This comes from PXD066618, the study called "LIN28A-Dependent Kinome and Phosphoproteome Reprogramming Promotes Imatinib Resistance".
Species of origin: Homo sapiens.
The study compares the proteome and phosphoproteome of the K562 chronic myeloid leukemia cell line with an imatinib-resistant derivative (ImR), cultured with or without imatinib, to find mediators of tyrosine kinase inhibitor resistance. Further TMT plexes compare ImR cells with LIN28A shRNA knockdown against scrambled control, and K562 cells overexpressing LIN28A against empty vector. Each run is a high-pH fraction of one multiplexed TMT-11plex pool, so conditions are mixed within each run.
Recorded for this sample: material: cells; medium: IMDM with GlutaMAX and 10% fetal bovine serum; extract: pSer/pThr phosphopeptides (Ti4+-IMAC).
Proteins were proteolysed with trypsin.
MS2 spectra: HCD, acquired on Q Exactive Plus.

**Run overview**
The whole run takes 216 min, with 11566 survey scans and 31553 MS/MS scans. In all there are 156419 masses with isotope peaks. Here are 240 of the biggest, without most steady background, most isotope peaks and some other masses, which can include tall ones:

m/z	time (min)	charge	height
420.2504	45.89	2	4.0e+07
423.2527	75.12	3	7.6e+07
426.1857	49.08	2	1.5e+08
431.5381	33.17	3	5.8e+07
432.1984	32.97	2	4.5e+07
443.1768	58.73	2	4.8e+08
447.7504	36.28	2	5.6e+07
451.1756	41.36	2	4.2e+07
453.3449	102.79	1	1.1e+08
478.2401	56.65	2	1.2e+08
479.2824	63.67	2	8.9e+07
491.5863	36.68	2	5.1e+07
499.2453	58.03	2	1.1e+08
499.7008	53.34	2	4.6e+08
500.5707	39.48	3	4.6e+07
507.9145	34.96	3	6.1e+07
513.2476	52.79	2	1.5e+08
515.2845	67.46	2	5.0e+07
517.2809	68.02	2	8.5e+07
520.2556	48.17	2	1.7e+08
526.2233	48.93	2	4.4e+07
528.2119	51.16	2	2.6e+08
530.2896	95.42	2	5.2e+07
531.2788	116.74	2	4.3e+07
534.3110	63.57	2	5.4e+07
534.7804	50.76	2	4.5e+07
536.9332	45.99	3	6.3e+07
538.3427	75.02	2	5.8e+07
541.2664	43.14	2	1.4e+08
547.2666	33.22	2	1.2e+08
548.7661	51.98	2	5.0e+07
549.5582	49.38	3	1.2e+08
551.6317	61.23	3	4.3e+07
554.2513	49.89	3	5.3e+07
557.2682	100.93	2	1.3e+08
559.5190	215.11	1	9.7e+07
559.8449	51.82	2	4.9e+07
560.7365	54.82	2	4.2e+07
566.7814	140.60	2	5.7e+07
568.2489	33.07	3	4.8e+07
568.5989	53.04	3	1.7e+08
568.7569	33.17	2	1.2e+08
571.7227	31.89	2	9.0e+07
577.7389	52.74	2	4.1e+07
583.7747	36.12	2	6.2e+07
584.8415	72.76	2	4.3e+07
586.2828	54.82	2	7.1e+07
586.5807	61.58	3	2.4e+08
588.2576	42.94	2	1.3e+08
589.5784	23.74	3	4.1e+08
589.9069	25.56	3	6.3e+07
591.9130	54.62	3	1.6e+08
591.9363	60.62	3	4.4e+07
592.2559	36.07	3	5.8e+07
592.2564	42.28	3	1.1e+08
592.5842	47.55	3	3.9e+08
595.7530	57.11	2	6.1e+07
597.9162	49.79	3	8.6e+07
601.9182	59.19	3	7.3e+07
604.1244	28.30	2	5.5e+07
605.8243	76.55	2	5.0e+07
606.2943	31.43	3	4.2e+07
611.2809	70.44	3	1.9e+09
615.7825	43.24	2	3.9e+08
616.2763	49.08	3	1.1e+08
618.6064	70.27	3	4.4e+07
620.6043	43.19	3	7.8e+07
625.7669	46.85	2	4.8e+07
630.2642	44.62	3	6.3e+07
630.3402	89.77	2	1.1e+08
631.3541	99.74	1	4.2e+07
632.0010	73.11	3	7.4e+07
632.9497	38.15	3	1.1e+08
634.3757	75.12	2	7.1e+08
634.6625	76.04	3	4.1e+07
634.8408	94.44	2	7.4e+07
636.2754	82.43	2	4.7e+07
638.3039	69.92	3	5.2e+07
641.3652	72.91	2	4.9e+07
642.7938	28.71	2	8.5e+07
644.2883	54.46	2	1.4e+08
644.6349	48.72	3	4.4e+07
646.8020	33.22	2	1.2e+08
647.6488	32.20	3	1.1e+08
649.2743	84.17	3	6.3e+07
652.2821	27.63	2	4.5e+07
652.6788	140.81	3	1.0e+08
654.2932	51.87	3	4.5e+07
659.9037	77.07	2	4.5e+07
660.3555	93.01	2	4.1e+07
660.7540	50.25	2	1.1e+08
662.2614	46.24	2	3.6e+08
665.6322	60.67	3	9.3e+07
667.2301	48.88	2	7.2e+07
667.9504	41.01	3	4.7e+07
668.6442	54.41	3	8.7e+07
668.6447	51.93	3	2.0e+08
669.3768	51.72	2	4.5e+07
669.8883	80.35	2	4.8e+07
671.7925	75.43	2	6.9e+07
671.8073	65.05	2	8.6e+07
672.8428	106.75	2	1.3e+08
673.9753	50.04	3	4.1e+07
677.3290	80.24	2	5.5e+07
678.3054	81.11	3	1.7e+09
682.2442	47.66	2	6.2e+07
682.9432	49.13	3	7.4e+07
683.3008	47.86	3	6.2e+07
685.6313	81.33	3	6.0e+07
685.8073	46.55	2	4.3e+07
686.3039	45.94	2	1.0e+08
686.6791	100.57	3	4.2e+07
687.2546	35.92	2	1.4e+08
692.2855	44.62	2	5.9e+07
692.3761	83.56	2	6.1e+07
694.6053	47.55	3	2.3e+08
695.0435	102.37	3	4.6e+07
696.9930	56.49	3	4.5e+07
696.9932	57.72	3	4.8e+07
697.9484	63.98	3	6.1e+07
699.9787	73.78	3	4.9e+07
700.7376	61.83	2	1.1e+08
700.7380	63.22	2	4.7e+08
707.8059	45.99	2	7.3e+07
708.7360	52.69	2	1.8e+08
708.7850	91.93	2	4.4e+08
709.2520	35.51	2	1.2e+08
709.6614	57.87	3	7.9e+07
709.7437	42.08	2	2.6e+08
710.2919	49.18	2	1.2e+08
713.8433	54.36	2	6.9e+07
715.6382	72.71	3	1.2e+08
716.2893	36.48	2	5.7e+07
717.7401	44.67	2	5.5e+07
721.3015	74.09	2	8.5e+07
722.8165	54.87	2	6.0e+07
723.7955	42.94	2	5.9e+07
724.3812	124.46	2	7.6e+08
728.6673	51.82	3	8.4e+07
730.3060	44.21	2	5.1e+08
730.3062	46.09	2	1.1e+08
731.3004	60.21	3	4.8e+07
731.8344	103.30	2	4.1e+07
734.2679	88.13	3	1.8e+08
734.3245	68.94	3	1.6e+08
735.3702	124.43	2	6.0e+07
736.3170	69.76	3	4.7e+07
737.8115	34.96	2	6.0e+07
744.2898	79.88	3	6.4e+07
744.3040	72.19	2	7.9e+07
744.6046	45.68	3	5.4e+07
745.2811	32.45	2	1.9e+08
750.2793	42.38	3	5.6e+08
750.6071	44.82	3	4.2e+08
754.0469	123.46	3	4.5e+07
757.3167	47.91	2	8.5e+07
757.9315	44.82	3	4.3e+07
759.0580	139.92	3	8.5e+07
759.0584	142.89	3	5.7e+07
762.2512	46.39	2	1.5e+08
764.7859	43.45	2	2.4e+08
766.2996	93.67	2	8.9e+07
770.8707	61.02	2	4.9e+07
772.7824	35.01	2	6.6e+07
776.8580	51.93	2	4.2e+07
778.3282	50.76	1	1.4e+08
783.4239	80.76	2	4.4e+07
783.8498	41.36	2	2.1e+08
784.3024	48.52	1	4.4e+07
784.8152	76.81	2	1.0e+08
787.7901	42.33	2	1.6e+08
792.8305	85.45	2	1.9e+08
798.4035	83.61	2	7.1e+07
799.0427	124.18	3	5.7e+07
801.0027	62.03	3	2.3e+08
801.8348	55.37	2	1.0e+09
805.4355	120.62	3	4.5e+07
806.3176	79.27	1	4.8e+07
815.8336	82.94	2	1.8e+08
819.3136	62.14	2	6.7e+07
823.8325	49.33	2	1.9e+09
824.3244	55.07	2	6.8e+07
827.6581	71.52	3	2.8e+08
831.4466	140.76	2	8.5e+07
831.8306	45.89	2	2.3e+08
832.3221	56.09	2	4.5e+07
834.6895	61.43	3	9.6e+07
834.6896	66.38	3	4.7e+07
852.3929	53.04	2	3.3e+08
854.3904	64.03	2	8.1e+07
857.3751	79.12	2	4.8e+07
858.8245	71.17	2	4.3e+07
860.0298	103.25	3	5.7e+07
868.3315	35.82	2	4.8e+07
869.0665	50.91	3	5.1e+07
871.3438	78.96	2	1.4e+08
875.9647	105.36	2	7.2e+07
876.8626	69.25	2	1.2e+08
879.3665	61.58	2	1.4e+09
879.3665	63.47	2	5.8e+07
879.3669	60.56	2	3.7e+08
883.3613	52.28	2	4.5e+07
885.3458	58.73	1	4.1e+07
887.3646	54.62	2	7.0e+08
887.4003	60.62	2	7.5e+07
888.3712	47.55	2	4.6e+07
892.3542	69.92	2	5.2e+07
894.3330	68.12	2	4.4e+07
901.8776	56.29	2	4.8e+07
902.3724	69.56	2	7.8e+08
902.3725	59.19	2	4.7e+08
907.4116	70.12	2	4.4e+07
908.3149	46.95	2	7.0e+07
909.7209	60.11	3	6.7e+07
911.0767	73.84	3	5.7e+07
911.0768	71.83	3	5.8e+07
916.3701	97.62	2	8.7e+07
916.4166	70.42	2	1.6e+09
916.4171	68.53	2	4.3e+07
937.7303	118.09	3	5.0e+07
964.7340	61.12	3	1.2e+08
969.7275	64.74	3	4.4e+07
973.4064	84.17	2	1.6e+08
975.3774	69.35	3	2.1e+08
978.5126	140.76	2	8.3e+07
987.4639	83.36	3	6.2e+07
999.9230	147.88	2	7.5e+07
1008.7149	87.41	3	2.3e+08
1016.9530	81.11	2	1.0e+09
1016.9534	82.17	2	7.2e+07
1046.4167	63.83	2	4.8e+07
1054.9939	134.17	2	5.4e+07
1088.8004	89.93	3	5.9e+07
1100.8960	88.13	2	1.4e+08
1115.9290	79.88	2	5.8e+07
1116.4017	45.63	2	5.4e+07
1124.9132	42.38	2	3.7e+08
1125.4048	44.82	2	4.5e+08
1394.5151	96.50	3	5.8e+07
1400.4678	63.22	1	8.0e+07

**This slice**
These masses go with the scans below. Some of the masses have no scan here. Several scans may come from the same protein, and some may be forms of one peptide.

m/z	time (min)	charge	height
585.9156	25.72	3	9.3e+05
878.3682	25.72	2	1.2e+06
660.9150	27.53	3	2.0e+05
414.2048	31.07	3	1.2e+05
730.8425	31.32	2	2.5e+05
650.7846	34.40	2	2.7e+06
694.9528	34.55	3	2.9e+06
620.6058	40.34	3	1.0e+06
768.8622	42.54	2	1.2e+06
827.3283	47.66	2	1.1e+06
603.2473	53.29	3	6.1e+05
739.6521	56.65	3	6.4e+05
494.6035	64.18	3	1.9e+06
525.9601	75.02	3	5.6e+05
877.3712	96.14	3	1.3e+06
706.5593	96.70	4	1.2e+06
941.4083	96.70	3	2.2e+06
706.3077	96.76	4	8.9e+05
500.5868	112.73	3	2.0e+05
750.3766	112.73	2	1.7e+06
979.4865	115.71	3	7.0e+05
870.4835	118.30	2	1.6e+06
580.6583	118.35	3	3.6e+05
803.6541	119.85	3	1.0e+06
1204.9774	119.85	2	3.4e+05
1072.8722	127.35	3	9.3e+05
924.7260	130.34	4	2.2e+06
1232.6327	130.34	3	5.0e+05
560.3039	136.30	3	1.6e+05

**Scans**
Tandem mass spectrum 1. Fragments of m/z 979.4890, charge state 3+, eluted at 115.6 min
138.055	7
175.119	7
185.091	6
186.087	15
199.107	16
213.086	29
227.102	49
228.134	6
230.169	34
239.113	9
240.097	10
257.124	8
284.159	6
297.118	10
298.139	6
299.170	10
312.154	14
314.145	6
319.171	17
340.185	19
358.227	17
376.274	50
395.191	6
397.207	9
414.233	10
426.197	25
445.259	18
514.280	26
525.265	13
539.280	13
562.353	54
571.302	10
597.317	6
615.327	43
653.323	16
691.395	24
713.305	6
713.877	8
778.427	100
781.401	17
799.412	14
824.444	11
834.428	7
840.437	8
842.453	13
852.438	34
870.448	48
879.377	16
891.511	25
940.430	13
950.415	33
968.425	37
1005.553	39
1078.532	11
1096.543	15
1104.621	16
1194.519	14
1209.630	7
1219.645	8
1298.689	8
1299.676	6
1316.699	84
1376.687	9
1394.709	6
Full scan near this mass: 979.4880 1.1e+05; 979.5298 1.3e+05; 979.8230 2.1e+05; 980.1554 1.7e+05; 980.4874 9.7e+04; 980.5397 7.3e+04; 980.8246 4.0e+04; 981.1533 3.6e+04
Match: (tmt)-QSS(ph)TPSAPELGQQPDVNISEWK(tmt), 65%; alternatively (tmt)-QSST(ph)PSAPELGQQPDVNISEWK(tmt), 30%
The fragments leave the site open.
Labelled peaks, taking the likeliest candidate:
ion	m/z
y4	778.427
y9	1316.699
y2	562.353
y1	376.274
int. PE	227.102
b7-H3PO4	870.448
b4-H3PO4	615.327
y6	1005.553
b7	968.425
whole tag	230.169
b7-H2O	950.415
int. PD	213.086
b3-H3PO4	514.280
y5	891.511
int. PDVN	426.197
y3	691.395
int. PEL	340.185
b2	445.259
b1	358.227
int. PELGQQ	653.323
b6-H2O	879.377
y7	1104.621
int. TP	199.107
int. GQ	186.087
b9-H3PO4	1096.543
b9	1194.519
int. PDV	312.154
b6-H3PO4	799.412
int. PDVNI	539.280
a7	940.430
int. PELGQ	525.265
int. LGQ	299.170
int. VNIS	414.233
int. PELG	397.207
int. QQ	257.124
y8	1219.645
y10-H2O 2+	713.877
y9-H2O	1298.689
b10-H3PO4	1209.630
int. PS	185.091
y9-NH3	1299.676
int. APE	298.139
b4	713.305
int. GQQ	314.145
int. NI	228.134
b12-H3PO4	1394.709

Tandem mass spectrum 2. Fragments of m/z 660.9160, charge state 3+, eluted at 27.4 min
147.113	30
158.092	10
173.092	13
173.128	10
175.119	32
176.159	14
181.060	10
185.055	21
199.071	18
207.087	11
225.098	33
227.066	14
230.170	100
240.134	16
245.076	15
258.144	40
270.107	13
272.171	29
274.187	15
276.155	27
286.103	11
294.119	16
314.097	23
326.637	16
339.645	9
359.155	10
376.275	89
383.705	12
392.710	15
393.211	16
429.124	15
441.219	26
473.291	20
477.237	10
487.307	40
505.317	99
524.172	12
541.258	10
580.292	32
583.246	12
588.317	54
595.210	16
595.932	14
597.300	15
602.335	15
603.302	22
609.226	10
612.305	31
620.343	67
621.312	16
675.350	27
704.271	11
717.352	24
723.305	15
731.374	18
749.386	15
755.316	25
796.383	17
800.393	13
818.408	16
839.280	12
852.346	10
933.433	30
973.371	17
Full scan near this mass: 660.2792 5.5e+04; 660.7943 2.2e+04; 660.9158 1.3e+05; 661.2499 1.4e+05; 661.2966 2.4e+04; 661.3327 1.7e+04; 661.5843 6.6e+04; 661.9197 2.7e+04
Match: not identified

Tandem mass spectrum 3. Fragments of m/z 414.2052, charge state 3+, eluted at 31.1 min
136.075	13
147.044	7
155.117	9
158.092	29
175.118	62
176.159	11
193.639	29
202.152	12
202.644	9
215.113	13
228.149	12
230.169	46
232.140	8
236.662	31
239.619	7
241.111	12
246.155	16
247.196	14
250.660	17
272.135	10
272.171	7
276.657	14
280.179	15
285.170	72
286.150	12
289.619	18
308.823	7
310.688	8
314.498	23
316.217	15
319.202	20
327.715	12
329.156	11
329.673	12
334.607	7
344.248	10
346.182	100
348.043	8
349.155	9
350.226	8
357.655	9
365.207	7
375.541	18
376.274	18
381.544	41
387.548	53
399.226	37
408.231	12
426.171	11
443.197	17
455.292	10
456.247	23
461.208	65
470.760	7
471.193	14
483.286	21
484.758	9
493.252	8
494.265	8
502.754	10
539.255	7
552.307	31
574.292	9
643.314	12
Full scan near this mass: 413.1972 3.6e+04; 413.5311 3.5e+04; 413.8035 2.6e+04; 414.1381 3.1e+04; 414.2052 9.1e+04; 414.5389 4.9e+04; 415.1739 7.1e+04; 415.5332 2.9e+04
Match: (tmt)-RNS(ph)LDGGGR, 99%
Labelled peaks:
ion	m/z
y4	346.182
b3-H3PO4 2+	285.170
y5	461.208
y1	175.118
whole tag	230.169
parent-H3PO4 3+	381.544
b5-H3PO4 2+	399.226
y1-NH3	158.092
b1 2+	193.639
b7-H3PO4 2+	456.247
b2-NH3	483.286
y5-H2O	443.197
b2 2+	250.660
y2-NH3	215.113
y7-H3PO4	643.314
y4-NH3	329.156
y3-NH3	272.135
y6	574.292
b8-H3PO4 2+	484.758
y2	232.140

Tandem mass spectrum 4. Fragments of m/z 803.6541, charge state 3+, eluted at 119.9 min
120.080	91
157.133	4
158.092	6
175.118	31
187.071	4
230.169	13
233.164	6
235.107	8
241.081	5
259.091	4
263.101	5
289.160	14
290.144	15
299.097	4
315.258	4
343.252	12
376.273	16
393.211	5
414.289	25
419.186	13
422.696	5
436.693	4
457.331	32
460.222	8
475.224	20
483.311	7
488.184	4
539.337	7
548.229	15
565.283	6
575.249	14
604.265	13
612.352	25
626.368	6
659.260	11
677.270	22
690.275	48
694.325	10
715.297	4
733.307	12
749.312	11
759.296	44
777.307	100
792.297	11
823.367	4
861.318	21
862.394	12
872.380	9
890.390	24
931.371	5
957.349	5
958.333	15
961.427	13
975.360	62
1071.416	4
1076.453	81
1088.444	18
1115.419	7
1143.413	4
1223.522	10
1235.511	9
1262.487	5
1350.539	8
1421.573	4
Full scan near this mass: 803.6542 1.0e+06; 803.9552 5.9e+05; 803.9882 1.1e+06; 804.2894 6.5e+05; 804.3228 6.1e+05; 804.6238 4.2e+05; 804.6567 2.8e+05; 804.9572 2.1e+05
Match: (tmt)-DDDDSIADFLNS(ph)DEEEDR, 99%
Labelled peaks:
ion	m/z
b5	777.307
imm F	120.080
b8	1076.453
y16 2+	975.360
b4	690.275
b5-H2O	759.296
y1	175.118
b6	890.390
y5	677.270
y7-H3PO4	861.318
y9-H3PO4	1088.444
y4	548.229
y2	290.144
b3	575.249
y3	419.186
whole tag	230.169
b7	961.427
a6	862.394
y5-H2O	659.260
y6	792.297
a5	749.312
b9	1223.522
y10-H3PO4	1235.511
b6-H2O	872.380
int. DF-CO	235.107
b2	460.222
y11-H3PO4	1350.539
y1-NH3	158.092
int. DF	263.101
int. EE-H2O	241.081
y12-H3PO4	1421.573
int. AD	187.071
int. EE	259.091
y8-H3PO4 2+	488.184

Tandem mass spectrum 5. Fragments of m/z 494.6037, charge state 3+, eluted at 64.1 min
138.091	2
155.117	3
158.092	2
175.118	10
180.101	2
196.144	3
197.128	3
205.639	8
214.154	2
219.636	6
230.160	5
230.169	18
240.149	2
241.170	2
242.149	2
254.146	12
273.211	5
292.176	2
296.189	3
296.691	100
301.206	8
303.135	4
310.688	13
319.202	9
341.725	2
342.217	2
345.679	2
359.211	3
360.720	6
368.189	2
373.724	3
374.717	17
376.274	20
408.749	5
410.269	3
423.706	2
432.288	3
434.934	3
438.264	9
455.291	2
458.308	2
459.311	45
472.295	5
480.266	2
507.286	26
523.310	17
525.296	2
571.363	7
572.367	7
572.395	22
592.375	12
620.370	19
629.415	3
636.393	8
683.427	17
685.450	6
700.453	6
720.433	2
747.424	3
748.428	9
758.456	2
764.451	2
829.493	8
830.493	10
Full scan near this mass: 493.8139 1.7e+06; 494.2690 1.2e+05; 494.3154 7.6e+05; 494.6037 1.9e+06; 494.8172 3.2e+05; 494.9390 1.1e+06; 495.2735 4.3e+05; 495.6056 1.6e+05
Match: (tmt)-AHS(ph)IQIM(ox)K(tmt), 99%
Labelled peaks:
ion	m/z
y2-CH4SO	459.311
b3-H3PO4	507.286
y3-CH4SO	572.395
y1	376.274
b4-H3PO4	620.370
whole tag	230.169
y2	523.310
b5-H3PO4 2+	374.717
b4-H3PO4 2+	310.688
b3-H3PO4 2+	254.146
b5-H3PO4	748.428
b2	438.264
b1	301.206
y3	636.393
y4-CH4SO	700.453
b2 2+	219.636
a1	273.211
b3 2+	303.135
y4-NH3	747.424
a2	410.269
b5 2+	423.706
y4	764.451

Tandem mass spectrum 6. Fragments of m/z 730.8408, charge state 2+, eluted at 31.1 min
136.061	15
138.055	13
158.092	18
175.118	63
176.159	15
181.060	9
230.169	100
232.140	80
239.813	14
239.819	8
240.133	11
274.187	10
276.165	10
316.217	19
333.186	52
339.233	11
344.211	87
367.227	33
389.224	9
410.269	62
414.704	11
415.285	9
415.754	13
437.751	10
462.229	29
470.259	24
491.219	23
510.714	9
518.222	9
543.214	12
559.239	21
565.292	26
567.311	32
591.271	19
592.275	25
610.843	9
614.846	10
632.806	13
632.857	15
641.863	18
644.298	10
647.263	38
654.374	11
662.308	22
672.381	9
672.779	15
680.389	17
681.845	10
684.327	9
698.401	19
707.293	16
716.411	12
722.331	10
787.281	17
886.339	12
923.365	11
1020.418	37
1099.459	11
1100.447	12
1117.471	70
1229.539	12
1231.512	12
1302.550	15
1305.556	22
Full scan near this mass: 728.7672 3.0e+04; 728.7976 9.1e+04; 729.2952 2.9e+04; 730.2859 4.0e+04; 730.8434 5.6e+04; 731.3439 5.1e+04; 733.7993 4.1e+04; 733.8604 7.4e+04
Match: (tmt)-NPPSESEGSDGR, 75%
Labelled peaks:
ion	m/z
whole tag	230.169
b1	344.211
y2	232.140
y11	1117.471
y1	175.118
y10	1020.418
y5	491.219
y11 2+	559.239
a1	316.217
y1-NH3	158.092
y7	707.293
b10	1229.539
y11-NH3	1100.447
y9	923.365
y11-H2O	1099.459
parent-NH3 2+	722.331
y10 2+	510.714

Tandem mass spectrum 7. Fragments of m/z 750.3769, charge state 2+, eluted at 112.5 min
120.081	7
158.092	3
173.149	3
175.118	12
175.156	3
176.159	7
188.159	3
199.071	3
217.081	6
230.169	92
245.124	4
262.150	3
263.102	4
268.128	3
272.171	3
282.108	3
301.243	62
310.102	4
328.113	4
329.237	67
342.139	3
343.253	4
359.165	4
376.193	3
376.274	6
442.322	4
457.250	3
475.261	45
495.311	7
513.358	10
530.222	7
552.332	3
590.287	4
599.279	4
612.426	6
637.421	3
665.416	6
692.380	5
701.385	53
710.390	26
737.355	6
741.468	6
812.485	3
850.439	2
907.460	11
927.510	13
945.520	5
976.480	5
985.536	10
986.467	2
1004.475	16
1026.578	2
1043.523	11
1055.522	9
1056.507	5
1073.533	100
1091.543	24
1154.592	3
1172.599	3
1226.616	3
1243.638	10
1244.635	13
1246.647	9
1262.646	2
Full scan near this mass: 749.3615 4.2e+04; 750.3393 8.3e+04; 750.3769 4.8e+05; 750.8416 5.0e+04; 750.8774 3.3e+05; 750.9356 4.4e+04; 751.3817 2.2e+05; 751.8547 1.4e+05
Match: (tmt)-VPS(ph)GIFDVNSR, 99%
Labelled peaks:
ion	m/z
y10-H3PO4	1073.533
whole tag	230.169
b1	329.237
a1	301.243
parent-H3PO4 2+	701.385
y4	475.261
b7-H3PO4	927.510
y1	175.118
y8	907.460
imm F	120.081
b3-H3PO4	495.311
y6	737.355
b5-H3PO4	665.416
y9-H3PO4	976.480
int. FD	263.102
y3-NH3	359.165
y2-NH3	245.124
y5	590.287
y3	376.193
y2	262.150
y1-NH3	158.092
b4-H3PO4	552.332
b6-H3PO4	812.485
y4-H2O	457.250
y7	850.439
b8-H3PO4	1026.578

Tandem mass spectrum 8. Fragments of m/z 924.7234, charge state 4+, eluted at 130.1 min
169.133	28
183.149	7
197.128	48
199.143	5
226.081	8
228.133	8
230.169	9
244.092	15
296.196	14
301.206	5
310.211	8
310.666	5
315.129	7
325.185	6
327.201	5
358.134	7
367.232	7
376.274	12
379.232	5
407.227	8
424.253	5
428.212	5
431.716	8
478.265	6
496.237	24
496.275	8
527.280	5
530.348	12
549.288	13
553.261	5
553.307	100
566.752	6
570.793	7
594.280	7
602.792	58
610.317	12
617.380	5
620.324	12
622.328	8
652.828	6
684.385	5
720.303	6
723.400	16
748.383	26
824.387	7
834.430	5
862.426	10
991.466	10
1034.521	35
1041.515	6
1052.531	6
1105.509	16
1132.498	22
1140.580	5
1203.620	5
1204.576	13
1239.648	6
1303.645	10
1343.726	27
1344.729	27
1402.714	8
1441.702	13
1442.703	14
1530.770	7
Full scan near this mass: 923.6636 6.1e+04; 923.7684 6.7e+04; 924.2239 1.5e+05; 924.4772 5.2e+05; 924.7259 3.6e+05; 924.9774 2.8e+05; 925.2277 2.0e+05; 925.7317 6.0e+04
Match: (tmt)-ATM(ox)AQNENVVVQPVVAENIPVIPLSDS(ph)PPPSR via the M+2 peak, 95%
Labelled peaks:
ion	m/z
y5	553.307
int. PV	197.128
y10-H3PO4	1034.521
int. PV-CO	169.133
y13-H3PO4	1343.726
y13-H3PO4 13C	1344.729
b5	748.383
y10	1132.498
b8	1105.509
int. NE	244.092
int. PVV	296.196
y13 13C	1442.703
b3	549.288
y13	1441.702
b9	1204.576
b4	620.324
int. PVVAEN	610.317
b6	862.426
b10	1303.645
b7	991.466
whole tag	230.169
b11	1402.714
int. IPV	310.211
int. NE-H2O	226.081
int. PVVAE	496.275
int. VQ	228.133
y6-H3PO4	622.328
int. PVVA	367.232
b12	1530.770
int. AEN	315.129
y8-H3PO4	824.387
int. NEN	358.134
y10 2+	566.752
int. VQP	325.185
b8-CH4SO	1041.515
y6	720.303
b10-CH4SO	1239.648
int. VVQP	424.253
int. AENI	428.212
int. VV	199.143
b9-CH4SO	1140.580
b1	301.206
int. VVQ	327.201
a6	834.430
b5-CH4SO	684.385

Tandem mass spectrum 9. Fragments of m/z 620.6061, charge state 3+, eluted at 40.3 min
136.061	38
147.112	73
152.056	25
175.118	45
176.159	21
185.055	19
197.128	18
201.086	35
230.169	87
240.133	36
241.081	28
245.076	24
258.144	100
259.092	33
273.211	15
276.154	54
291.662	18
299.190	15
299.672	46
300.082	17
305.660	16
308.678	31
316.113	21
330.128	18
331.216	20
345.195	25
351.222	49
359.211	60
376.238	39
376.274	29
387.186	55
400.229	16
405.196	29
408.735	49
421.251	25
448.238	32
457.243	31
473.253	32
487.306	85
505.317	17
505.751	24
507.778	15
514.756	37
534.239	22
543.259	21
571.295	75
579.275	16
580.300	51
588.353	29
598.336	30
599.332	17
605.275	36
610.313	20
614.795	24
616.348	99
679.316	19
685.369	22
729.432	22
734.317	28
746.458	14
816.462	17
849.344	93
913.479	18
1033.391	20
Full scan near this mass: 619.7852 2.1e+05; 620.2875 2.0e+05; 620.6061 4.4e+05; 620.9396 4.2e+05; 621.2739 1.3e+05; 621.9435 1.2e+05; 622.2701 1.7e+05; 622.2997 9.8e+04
Match: no confident match

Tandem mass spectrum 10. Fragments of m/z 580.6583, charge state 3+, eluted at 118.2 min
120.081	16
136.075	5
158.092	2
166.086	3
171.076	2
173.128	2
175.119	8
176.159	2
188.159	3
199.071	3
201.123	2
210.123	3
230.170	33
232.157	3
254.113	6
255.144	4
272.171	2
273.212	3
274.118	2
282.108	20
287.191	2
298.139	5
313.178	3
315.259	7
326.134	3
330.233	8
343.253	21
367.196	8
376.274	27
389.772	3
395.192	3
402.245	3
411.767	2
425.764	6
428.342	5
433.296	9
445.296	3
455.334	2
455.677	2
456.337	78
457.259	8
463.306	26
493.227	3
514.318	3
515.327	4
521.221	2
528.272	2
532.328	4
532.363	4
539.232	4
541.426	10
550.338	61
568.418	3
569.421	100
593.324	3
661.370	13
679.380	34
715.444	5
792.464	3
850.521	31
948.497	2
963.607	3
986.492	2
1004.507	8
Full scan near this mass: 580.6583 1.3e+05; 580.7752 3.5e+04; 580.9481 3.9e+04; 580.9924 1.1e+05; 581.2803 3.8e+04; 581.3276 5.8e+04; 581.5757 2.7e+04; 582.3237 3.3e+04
Match: (tmt)-ILIPS(ph)DIESSK(tmt), 99%
Labelled peaks:
ion	m/z
b3	569.421
b2	456.337
y3	550.338
y4	679.380
whole tag	230.170
b6-H3PO4	850.521
y1	376.274
y2	463.306
b1	343.253
y4-H2O	661.370
a3	541.426
a1	315.259
a2	428.342
y3-H2O	532.328
y5	792.464
y2 2+	232.157
b7-H3PO4	963.607
y2-H2O	445.296
b6	948.497

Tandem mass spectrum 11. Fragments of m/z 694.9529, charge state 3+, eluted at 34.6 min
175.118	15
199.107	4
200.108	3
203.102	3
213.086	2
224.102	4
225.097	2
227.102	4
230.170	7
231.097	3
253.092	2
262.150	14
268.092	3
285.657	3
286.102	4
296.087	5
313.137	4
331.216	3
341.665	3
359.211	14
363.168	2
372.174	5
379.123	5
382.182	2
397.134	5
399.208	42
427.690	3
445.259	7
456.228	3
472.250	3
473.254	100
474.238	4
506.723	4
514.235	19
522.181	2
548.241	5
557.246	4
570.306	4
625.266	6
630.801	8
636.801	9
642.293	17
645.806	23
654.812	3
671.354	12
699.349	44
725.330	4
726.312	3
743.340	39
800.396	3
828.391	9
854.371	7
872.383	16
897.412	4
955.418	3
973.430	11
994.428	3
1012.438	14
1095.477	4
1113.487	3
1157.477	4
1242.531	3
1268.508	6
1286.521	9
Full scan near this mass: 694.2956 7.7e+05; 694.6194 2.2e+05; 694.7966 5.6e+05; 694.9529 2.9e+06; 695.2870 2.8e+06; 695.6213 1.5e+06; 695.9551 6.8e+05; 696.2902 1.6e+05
Match: (tmt)-ENPEES(ph)DTETQDHSR, 99%
Labelled peaks:
ion	m/z
b2	473.254
b4	699.349
y3	399.208
y6	743.340
y4	514.235
y5	642.293
y7	872.383
y1	175.118
y2	262.150
b1	359.211
b7-H3PO4	1012.438
a4	671.354
y8	973.430
y11-H3PO4	1286.521
b5	828.391
y7-H2O	854.371
whole tag	230.170
a2	445.259
y5-NH3	625.266
y6 2+	372.174
y6-H2O	725.330
int. PE	227.102
b3	570.306
int. PE-CO	199.107
y10-H3PO4	1157.477
b6-H3PO4	897.412
y5-NH3 2+	313.137
a5	800.396
int. TE	231.097
b2-NH3	456.228
y7-H2O 2+	427.690
y6-NH3	726.312
b8-H3PO4	1113.487
a1	331.216
b9-H3PO4	1242.531
y3 2+	200.108
y8-H2O	955.418
int. TE-CO	203.102
y3-NH3	382.182
int. DH	253.092
int. TE-H2O	213.086
y6-H2O 2+	363.168
int. HS	225.097

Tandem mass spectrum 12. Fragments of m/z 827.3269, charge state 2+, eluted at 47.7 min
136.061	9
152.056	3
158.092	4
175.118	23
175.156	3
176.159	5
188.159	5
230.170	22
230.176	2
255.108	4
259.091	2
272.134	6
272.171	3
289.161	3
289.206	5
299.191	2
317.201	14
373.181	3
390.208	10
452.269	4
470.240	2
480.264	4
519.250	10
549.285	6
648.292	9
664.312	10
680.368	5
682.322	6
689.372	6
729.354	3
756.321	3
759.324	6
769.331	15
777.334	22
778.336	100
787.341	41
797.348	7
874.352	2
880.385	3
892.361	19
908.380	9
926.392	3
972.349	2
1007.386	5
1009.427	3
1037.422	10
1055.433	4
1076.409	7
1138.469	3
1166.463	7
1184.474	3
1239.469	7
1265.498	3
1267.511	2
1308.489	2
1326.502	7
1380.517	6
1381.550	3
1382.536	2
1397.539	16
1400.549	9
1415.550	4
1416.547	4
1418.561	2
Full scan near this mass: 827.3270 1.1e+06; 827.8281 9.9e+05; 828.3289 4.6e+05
Match: (tmt)-SYS(ph)DDEEETNR, 99%
Labelled peaks:
ion	m/z
parent-H3PO4 2+	778.336
y1	175.118
y6	777.334
whole tag	230.170
y7	892.361
b1	317.201
b7-H3PO4	1037.422
b4-H3PO4	664.312
y4	519.250
y3	390.208
y5	648.292
b6-H3PO4	908.380
b8-H3PO4	1166.463
y10-H3PO4	1239.469
y9-H3PO4	1076.409
b3-H3PO4	549.285
y2-NH3	272.134
y6-H2O	759.324
y8	1007.386
a1	289.206
b2	480.264
y1-NH3	158.092
a2	452.269
y2	289.161
y3-NH3	373.181
b10-H3PO4	1381.550
y7-H2O	874.352
b9-H3PO4	1267.511
int. EE	259.091

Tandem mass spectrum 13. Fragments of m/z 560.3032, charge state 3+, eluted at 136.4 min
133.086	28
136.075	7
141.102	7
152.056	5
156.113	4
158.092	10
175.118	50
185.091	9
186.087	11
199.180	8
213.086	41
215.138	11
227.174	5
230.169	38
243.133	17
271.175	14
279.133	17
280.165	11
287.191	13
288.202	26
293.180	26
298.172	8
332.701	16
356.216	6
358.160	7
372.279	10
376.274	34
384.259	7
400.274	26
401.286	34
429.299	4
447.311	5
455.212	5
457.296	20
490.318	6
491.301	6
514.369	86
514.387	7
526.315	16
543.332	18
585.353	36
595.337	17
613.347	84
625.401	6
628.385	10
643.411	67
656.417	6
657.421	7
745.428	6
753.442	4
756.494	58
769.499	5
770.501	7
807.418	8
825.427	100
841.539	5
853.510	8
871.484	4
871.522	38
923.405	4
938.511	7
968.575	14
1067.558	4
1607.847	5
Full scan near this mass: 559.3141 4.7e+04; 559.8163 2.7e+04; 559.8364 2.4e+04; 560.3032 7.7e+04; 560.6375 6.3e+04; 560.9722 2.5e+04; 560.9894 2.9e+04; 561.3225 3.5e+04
Match: (tmt)-GLGSS(ph)PDLELLLR, 55%; alternatively (tmt)-GLGS(ph)SPDLELLLR, 40%
The fragments leave the site open.
Labelled peaks, taking the likeliest candidate:
ion	m/z
b7-H3PO4	825.427
y4	514.369
b5-H3PO4	613.347
y5	643.411
y6	756.494
y1	175.118
int. PD	213.086
y7	871.522
whole tag	230.169
y3	401.286
b2	400.274
y2	288.202
b3	457.296
int. LE	243.133
b4-H2O	526.315
y8	968.575
y2-NH3	271.175
b1	287.191
int. LE-CO	215.138
y1-NH3	158.092
a2	372.279
int. PD-CO	185.091
int. LL-CO	199.180
y7-H2O	853.510
b8-H3PO4	938.511
y3-NH3	384.259
int. DLE	358.160
y5-H2O	625.401
int. LEL	356.216
int. PDLE	455.212
int. LL	227.174
b7	923.405
a3	429.299
b9-H3PO4	1067.558

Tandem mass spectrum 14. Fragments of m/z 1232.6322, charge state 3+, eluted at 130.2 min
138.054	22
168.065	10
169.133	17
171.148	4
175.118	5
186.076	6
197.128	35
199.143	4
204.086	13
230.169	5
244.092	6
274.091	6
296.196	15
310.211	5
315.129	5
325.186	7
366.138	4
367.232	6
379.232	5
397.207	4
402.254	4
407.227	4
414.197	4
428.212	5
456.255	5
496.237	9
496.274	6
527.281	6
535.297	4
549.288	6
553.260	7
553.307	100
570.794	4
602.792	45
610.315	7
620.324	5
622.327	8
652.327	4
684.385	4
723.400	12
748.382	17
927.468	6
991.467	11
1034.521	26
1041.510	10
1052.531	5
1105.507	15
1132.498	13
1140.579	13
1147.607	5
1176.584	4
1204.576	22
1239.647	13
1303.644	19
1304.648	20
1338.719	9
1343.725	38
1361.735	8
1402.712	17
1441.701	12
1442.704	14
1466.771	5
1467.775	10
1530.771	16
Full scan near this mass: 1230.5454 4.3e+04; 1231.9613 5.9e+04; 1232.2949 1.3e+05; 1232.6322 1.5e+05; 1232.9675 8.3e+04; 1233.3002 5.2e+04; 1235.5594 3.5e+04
Match: (tmt)-ATM(ox)AQNENVVVQPVVAENIPVIPLSDS(ph)PPPSR via the M+2 peak, 98%
Labelled peaks:
ion	m/z
y5	553.307
y13-H3PO4	1343.725
int. PV	197.128
y10-H3PO4	1034.521
b9	1204.576
b10 13C	1304.648
b10	1303.644
b11	1402.712
int. PV-CO	169.133
b5	748.382
b12	1530.771
b8	1105.507
int. PVV	296.196
y13 13C	1442.704
b10-CH4SO	1239.647
y10	1132.498
b9-CH4SO	1140.579
y13	1441.701
b7	991.467
b8-CH4SO	1041.510
b12-CH4SO 13C	1467.775
b11-CH4SO	1338.719
y6-H3PO4	622.327
int. VQP	325.186
int. PVVAEN	610.315
b7-CH4SO	927.468
int. NE	244.092
int. PVVA	367.232
b3	549.288
int. PVVAE	496.274
y1	175.118
whole tag	230.169
int. AEN	315.129
b12-CH4SO	1466.771
y11-H3PO4	1147.607
b4	620.324
int. AENI	428.212
y4	456.255
int. IPV	310.211
a9	1176.584
b2	402.254
int. VAEN	414.197
y5-H2O	535.297
int. VV	199.143
int. VV-CO	171.148
b5-CH4SO	684.385

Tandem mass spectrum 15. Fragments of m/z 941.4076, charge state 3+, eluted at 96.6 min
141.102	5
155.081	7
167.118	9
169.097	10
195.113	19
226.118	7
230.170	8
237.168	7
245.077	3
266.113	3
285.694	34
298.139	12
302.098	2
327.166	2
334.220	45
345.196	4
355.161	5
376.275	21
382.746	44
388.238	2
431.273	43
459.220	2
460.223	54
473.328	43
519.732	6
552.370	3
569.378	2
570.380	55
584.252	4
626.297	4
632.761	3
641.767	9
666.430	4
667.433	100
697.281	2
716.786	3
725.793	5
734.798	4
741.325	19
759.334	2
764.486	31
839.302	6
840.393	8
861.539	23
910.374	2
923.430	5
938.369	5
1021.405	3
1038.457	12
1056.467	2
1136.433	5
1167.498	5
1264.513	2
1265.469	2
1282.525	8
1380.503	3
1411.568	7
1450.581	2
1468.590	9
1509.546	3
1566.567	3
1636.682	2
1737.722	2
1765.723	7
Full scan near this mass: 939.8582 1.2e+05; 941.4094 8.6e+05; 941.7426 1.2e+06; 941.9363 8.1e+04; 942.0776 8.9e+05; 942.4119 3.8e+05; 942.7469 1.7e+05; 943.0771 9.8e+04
Match: (tmt)-DDPS(ph)DVT(ph)DEDEGPAEPPPPPK(tmt), 99%
Labelled peaks:
ion	m/z
y4	667.433
y3	570.380
b2	460.223
y4 2+	334.220
y5 2+	382.746
y2	473.328
y6 2+	431.273
y3 2+	285.694
y5	764.486
y6	861.539
y1	376.275
b5-H3PO4	741.325
int. PP	195.113
int. PAE	298.139
int. PA	169.097
int. PP-CO	167.118
whole tag	230.170
b6-H3PO4	840.393
int. GP	155.081
int. GPA	226.118
y2 2+	237.168
b5	839.302
int. PA-CO	141.102
int. EGPA	355.161
b6	938.369
b8-H3PO4	1136.433
b4-H3PO4	626.297
b1	345.196
b12-H3PO4	1566.567
b10-H3PO4	1380.503
int. DE	245.077
b7-H3PO4	1021.405
b11-H3PO4	1509.546
y3-H2O	552.370
b9-H3PO4	1265.469
int. DEG	302.098
a6	910.374

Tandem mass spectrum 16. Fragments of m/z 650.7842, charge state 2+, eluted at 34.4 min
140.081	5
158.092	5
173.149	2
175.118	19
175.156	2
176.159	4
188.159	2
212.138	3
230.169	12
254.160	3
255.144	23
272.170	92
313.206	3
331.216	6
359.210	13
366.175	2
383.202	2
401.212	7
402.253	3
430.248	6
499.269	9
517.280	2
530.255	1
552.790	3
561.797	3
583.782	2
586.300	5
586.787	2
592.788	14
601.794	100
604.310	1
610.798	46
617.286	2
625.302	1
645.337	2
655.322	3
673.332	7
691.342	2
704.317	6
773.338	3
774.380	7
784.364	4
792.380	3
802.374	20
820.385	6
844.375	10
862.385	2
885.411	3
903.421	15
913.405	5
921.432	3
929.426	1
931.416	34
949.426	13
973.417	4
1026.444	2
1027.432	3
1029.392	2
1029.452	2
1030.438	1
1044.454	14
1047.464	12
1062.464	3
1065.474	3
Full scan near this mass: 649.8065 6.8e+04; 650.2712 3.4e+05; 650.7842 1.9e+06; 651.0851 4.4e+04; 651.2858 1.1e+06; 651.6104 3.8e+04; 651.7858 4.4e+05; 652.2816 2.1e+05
Match: (tmt)-EAS(ph)SSEEPR, 75%; alternatively (tmt)-EASS(ph)SEEPR, 15%; alternatively (tmt)-EASSS(ph)EEPR, 10%
The fragments leave the site open.
Labelled peaks, taking the likeliest candidate:
ion	m/z
parent-H3PO4 2+	601.794
y2	272.170
b7-H3PO4	931.416
y2-NH3	255.144
b6-H3PO4	802.374
y1	175.118
b1	359.210
whole tag	230.169
y8-H3PO4	844.375
b3-H3PO4	499.269
y3	401.212
b5-H3PO4	673.332
b2	430.248
y6	704.317
a1	331.216
y1-NH3	158.092
b4-H3PO4	586.300
y7-H3PO4	773.338
y2-H2O	254.160
a2	402.253
y3-H2O	383.202
b7	1029.392
y5	617.286
y4	530.255

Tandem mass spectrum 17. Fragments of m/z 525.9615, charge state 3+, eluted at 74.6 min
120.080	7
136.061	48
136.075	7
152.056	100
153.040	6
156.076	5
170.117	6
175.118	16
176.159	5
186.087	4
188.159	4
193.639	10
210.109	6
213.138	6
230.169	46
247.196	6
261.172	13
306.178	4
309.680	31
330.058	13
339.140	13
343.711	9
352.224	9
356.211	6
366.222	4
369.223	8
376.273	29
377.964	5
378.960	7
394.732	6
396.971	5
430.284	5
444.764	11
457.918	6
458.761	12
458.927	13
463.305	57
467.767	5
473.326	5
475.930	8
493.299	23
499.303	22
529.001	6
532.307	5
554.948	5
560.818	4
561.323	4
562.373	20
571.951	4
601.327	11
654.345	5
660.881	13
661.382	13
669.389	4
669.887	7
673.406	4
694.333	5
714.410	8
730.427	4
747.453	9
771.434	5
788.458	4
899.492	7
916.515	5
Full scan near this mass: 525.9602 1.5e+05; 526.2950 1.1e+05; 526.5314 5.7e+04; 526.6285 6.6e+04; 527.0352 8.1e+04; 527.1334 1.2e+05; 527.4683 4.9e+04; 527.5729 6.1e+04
Match: (tmt)-RYS(ph)LGQVSK(tmt), 99%
Labelled peaks:
ion	m/z
y2	463.305
whole tag	230.169
b3-H3PO4 2+	309.680
y1	376.273
parent-H3PO4 3+	493.299
y3	562.373
b6-H3PO4 2+	458.761
b1 2+	193.639
y5	747.453
imm Y	136.075
b5-H3PO4 2+	394.732
b6-H3PO4	916.515
b2-NH3	532.307
b5-H3PO4	788.458
y5-NH3	730.427
y4-NH3	673.406
b4-H3PO4 2+	366.222

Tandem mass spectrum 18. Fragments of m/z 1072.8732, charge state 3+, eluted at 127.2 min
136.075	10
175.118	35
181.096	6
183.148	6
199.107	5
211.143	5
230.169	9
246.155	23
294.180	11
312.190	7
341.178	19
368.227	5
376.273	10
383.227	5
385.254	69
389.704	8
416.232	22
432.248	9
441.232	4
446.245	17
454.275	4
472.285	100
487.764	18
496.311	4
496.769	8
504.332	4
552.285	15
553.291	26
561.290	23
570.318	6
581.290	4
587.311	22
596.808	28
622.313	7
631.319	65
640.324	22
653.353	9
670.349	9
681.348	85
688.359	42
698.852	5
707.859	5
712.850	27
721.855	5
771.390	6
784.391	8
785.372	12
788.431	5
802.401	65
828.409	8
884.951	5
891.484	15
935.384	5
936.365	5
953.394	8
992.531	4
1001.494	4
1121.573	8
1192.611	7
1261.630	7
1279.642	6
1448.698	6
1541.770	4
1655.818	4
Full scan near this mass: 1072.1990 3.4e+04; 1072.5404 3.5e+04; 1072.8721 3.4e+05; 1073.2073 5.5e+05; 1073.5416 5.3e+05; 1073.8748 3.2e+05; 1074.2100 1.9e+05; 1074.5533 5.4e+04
Match: (tmt)-ADHQPLTEASYVNLPTIALC(triox)NTDSPLR, 90%
Labelled peaks:
ion	m/z
y4	472.285
b4	681.348
y3	385.254
y7	802.401
b10-H2O 2+	631.319
y6	688.359
y1	175.118
b9 2+	596.808
b11-H2O 2+	712.850
b3	553.291
b8 2+	561.290
b2	416.232
b10 2+	640.324
y5	587.311
b4 2+	341.178
b7-H2O 2+	487.764
b6 2+	446.245
b6	891.484
b8-H2O 2+	552.285
y7-NH3	785.372
int. PLT-H2O	294.180
imm Y	136.075
a4	653.353
y6-H2O	670.349
whole tag	230.169
y7-H2O	784.391
b8	1121.573
b13 2+	828.409
b5 2+	389.704
y8	953.394
b7 2+	496.769
b9	1192.611
b10-H2O	1261.630
int. PLT	312.190
y13	1448.698
int. PL-CO	183.148
int. PT-H2O	181.096
b12 2+	771.390
b10	1279.642
int. PL	211.143
int. PTIA	383.227
y3-NH3	368.227
b14 2+	884.951
b11 2+	721.855
int. PT	199.107
y8-NH3	936.365
y8-H2O	935.384
b13	1655.818
int. PLTE	441.232
int. PTIAL	496.311
y4-H2O	454.275
b12	1541.770
b7	992.531

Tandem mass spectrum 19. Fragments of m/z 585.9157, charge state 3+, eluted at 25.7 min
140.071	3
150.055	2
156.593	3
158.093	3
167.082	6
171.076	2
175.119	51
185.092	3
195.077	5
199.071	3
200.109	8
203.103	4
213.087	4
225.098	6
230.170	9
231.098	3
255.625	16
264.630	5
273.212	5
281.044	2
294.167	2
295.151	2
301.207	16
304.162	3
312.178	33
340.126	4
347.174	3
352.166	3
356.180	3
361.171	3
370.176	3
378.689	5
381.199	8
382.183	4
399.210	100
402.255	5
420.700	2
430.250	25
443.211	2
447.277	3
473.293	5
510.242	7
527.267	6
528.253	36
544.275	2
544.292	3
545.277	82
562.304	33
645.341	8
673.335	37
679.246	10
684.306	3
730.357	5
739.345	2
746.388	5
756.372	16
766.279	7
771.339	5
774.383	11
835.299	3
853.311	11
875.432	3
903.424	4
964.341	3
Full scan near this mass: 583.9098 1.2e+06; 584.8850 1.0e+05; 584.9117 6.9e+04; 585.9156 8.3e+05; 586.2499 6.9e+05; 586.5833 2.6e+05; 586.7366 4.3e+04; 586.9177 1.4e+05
Match: (tmt)-AEDQTESSC(triox)ESHR, 90%
Labelled peaks:
ion	m/z
y3	399.210
b3	545.277
y1	175.119
b4	673.335
y4	528.253
y2	312.178
b2	430.250
b1	301.207
y4-H2O 2+	255.625
b5-H2O	756.372
b5	774.383
y7	853.311
y5	679.246
whole tag	230.170
y3 2+	200.109
a4	645.341
y3-H2O	381.199
y6	766.279
y4-H2O	510.242
b3-H2O	527.267
int. SH	225.098
a2	402.255
y4 2+	264.630
a5	746.388
a1	273.212
y3-NH3	382.183
b6	903.424
int. TE-CO	203.103
y5 2+	340.126
int. TE-H2O	213.087
int. TE	231.098
y2 2+	156.593
y1-NH3	158.093
y8-H2O	964.341
y7-H2O	835.299
a6	875.432
y2-H2O	294.167
int. C(triox)E	281.044
y2-NH3	295.151

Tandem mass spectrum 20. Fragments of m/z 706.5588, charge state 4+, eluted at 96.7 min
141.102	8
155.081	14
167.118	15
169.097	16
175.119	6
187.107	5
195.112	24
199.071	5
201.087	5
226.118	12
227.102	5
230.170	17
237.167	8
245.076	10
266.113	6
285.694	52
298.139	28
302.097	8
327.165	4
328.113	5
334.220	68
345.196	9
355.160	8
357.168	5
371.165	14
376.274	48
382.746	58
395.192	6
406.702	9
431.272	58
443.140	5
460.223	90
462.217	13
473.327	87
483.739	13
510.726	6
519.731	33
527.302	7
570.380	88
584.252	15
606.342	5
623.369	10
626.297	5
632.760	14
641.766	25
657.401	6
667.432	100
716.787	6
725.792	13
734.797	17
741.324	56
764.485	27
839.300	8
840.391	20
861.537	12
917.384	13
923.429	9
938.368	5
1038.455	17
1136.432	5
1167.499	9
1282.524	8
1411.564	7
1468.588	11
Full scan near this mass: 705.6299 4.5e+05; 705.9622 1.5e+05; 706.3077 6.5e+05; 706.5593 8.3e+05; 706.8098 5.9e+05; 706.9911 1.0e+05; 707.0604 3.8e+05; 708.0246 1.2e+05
Match: (tmt)-DDPS(ph)DVT(ph)DEDEGPAEPPPPPK(tmt) via the M+1 peak, 99%
Labelled peaks:
ion	m/z
y4	667.432
b2	460.223
y3	570.380
y2	473.327
y4 2+	334.220
y6 2+	431.272
y5 2+	382.746
b5-H3PO4	741.324
y3 2+	285.694
y1	376.274
int. PAE	298.139
y5	764.485
int. PP	195.112
b6-H3PO4	840.391
whole tag	230.170
int. PA	169.097
int. PP-CO	167.118
int. GP	155.081
y6	861.537
int. GPA	226.118
int. DE	245.076
b1	345.196
int. DEG	302.097
b5	839.300
int. PA-CO	141.102
y2 2+	237.167
int. EGPA	355.160
int. PAEP	395.192
b6	938.368
b4-H3PO4	626.297
int. EP	227.102
int. AE	201.087
b8-H3PO4	1136.432

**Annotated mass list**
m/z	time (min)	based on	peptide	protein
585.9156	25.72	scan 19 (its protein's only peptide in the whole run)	(tmt)-AEDQTESSC(triox)ESHR	MMTAG2 (rests on one peptide)
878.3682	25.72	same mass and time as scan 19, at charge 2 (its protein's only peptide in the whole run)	(tmt)-AEDQTESSC(triox)ESHR	MMTAG2 (rests on one peptide)
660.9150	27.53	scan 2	unassigned	-
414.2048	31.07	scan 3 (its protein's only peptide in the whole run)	(tmt)-RNS(ph)LDGGGR	KIF1C (rests on one peptide)
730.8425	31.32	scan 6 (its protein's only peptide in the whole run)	(tmt)-NPPSESEGSDGR (uncertain)	PIP4K2C, if the peptide is right (rests on one peptide)
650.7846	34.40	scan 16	(tmt)-EAS(ph)SSEEPR (site uncertain)	NKTR
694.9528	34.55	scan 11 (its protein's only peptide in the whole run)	(tmt)-ENPEES(ph)DTETQDHSR	OSBPL5 (rests on one peptide)
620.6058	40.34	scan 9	unassigned	-
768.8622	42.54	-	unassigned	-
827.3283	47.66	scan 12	(tmt)-SYS(ph)DDEEETNR	DENND4C
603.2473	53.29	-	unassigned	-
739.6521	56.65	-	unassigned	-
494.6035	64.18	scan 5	(tmt)-AHS(ph)IQIM(ox)K(tmt)	RPL18A
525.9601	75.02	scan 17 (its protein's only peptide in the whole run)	(tmt)-RYS(ph)LGQVSK(tmt)	VEPH1 (rests on one peptide)
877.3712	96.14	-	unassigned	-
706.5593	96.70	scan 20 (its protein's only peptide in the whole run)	(tmt)-DDPS(ph)DVT(ph)DEDEGPAEPPPPPK(tmt) via the M+1 peak	RABL6 (rests on one peptide)
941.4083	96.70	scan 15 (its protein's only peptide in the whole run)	(tmt)-DDPS(ph)DVT(ph)DEDEGPAEPPPPPK(tmt)	RABL6 (rests on one peptide)
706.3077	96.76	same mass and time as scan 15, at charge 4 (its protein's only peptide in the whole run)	(tmt)-DDPS(ph)DVT(ph)DEDEGPAEPPPPPK(tmt)	RABL6 (rests on one peptide)
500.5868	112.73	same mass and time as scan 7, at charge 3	(tmt)-VPS(ph)GIFDVNSR	DENND4C
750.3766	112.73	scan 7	(tmt)-VPS(ph)GIFDVNSR	DENND4C
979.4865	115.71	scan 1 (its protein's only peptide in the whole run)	(tmt)-QSS(ph)TPSAPELGQQPDVNISEWK(tmt) (site uncertain)	PHKB (rests on one peptide)
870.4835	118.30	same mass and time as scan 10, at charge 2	(tmt)-ILIPS(ph)DIESSK(tmt)	NKTR
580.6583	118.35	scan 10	(tmt)-ILIPS(ph)DIESSK(tmt)	NKTR
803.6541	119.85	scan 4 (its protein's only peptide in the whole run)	(tmt)-DDDDSIADFLNS(ph)DEEEDR	ZNHIT3 (rests on one peptide)
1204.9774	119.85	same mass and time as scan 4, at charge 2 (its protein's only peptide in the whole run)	(tmt)-DDDDSIADFLNS(ph)DEEEDR	ZNHIT3 (rests on one peptide)
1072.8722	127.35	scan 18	(tmt)-ADHQPLTEASYVNLPTIALC(triox)NTDSPLR	RPSA2 (or a close relative)
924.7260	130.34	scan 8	(tmt)-ATM(ox)AQNENVVVQPVVAENIPVIPLSDS(ph)PPPSR via the M+2 peak	NKTR
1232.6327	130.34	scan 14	(tmt)-ATM(ox)AQNENVVVQPVVAENIPVIPLSDS(ph)PPPSR via the M+2 peak	NKTR
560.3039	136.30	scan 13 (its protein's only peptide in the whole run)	(tmt)-GLGSS(ph)PDLELLLR (site uncertain)	SLC35C2 (rests on one peptide)

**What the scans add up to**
- Scans 7 and 12: 2 peptides of DENN domain-containing protein 4C (DENND4C, Q5VZ89). These scans cover residues 987-997 and 1385-1395 of its 1909 residues.
- Scans 8, 10, 14 and 16: 3 peptides of NK-tumor recognition protein (NKTR, P30414). These scans cover residues 241-249, 459-469 and 587-618 of its 1462 residues.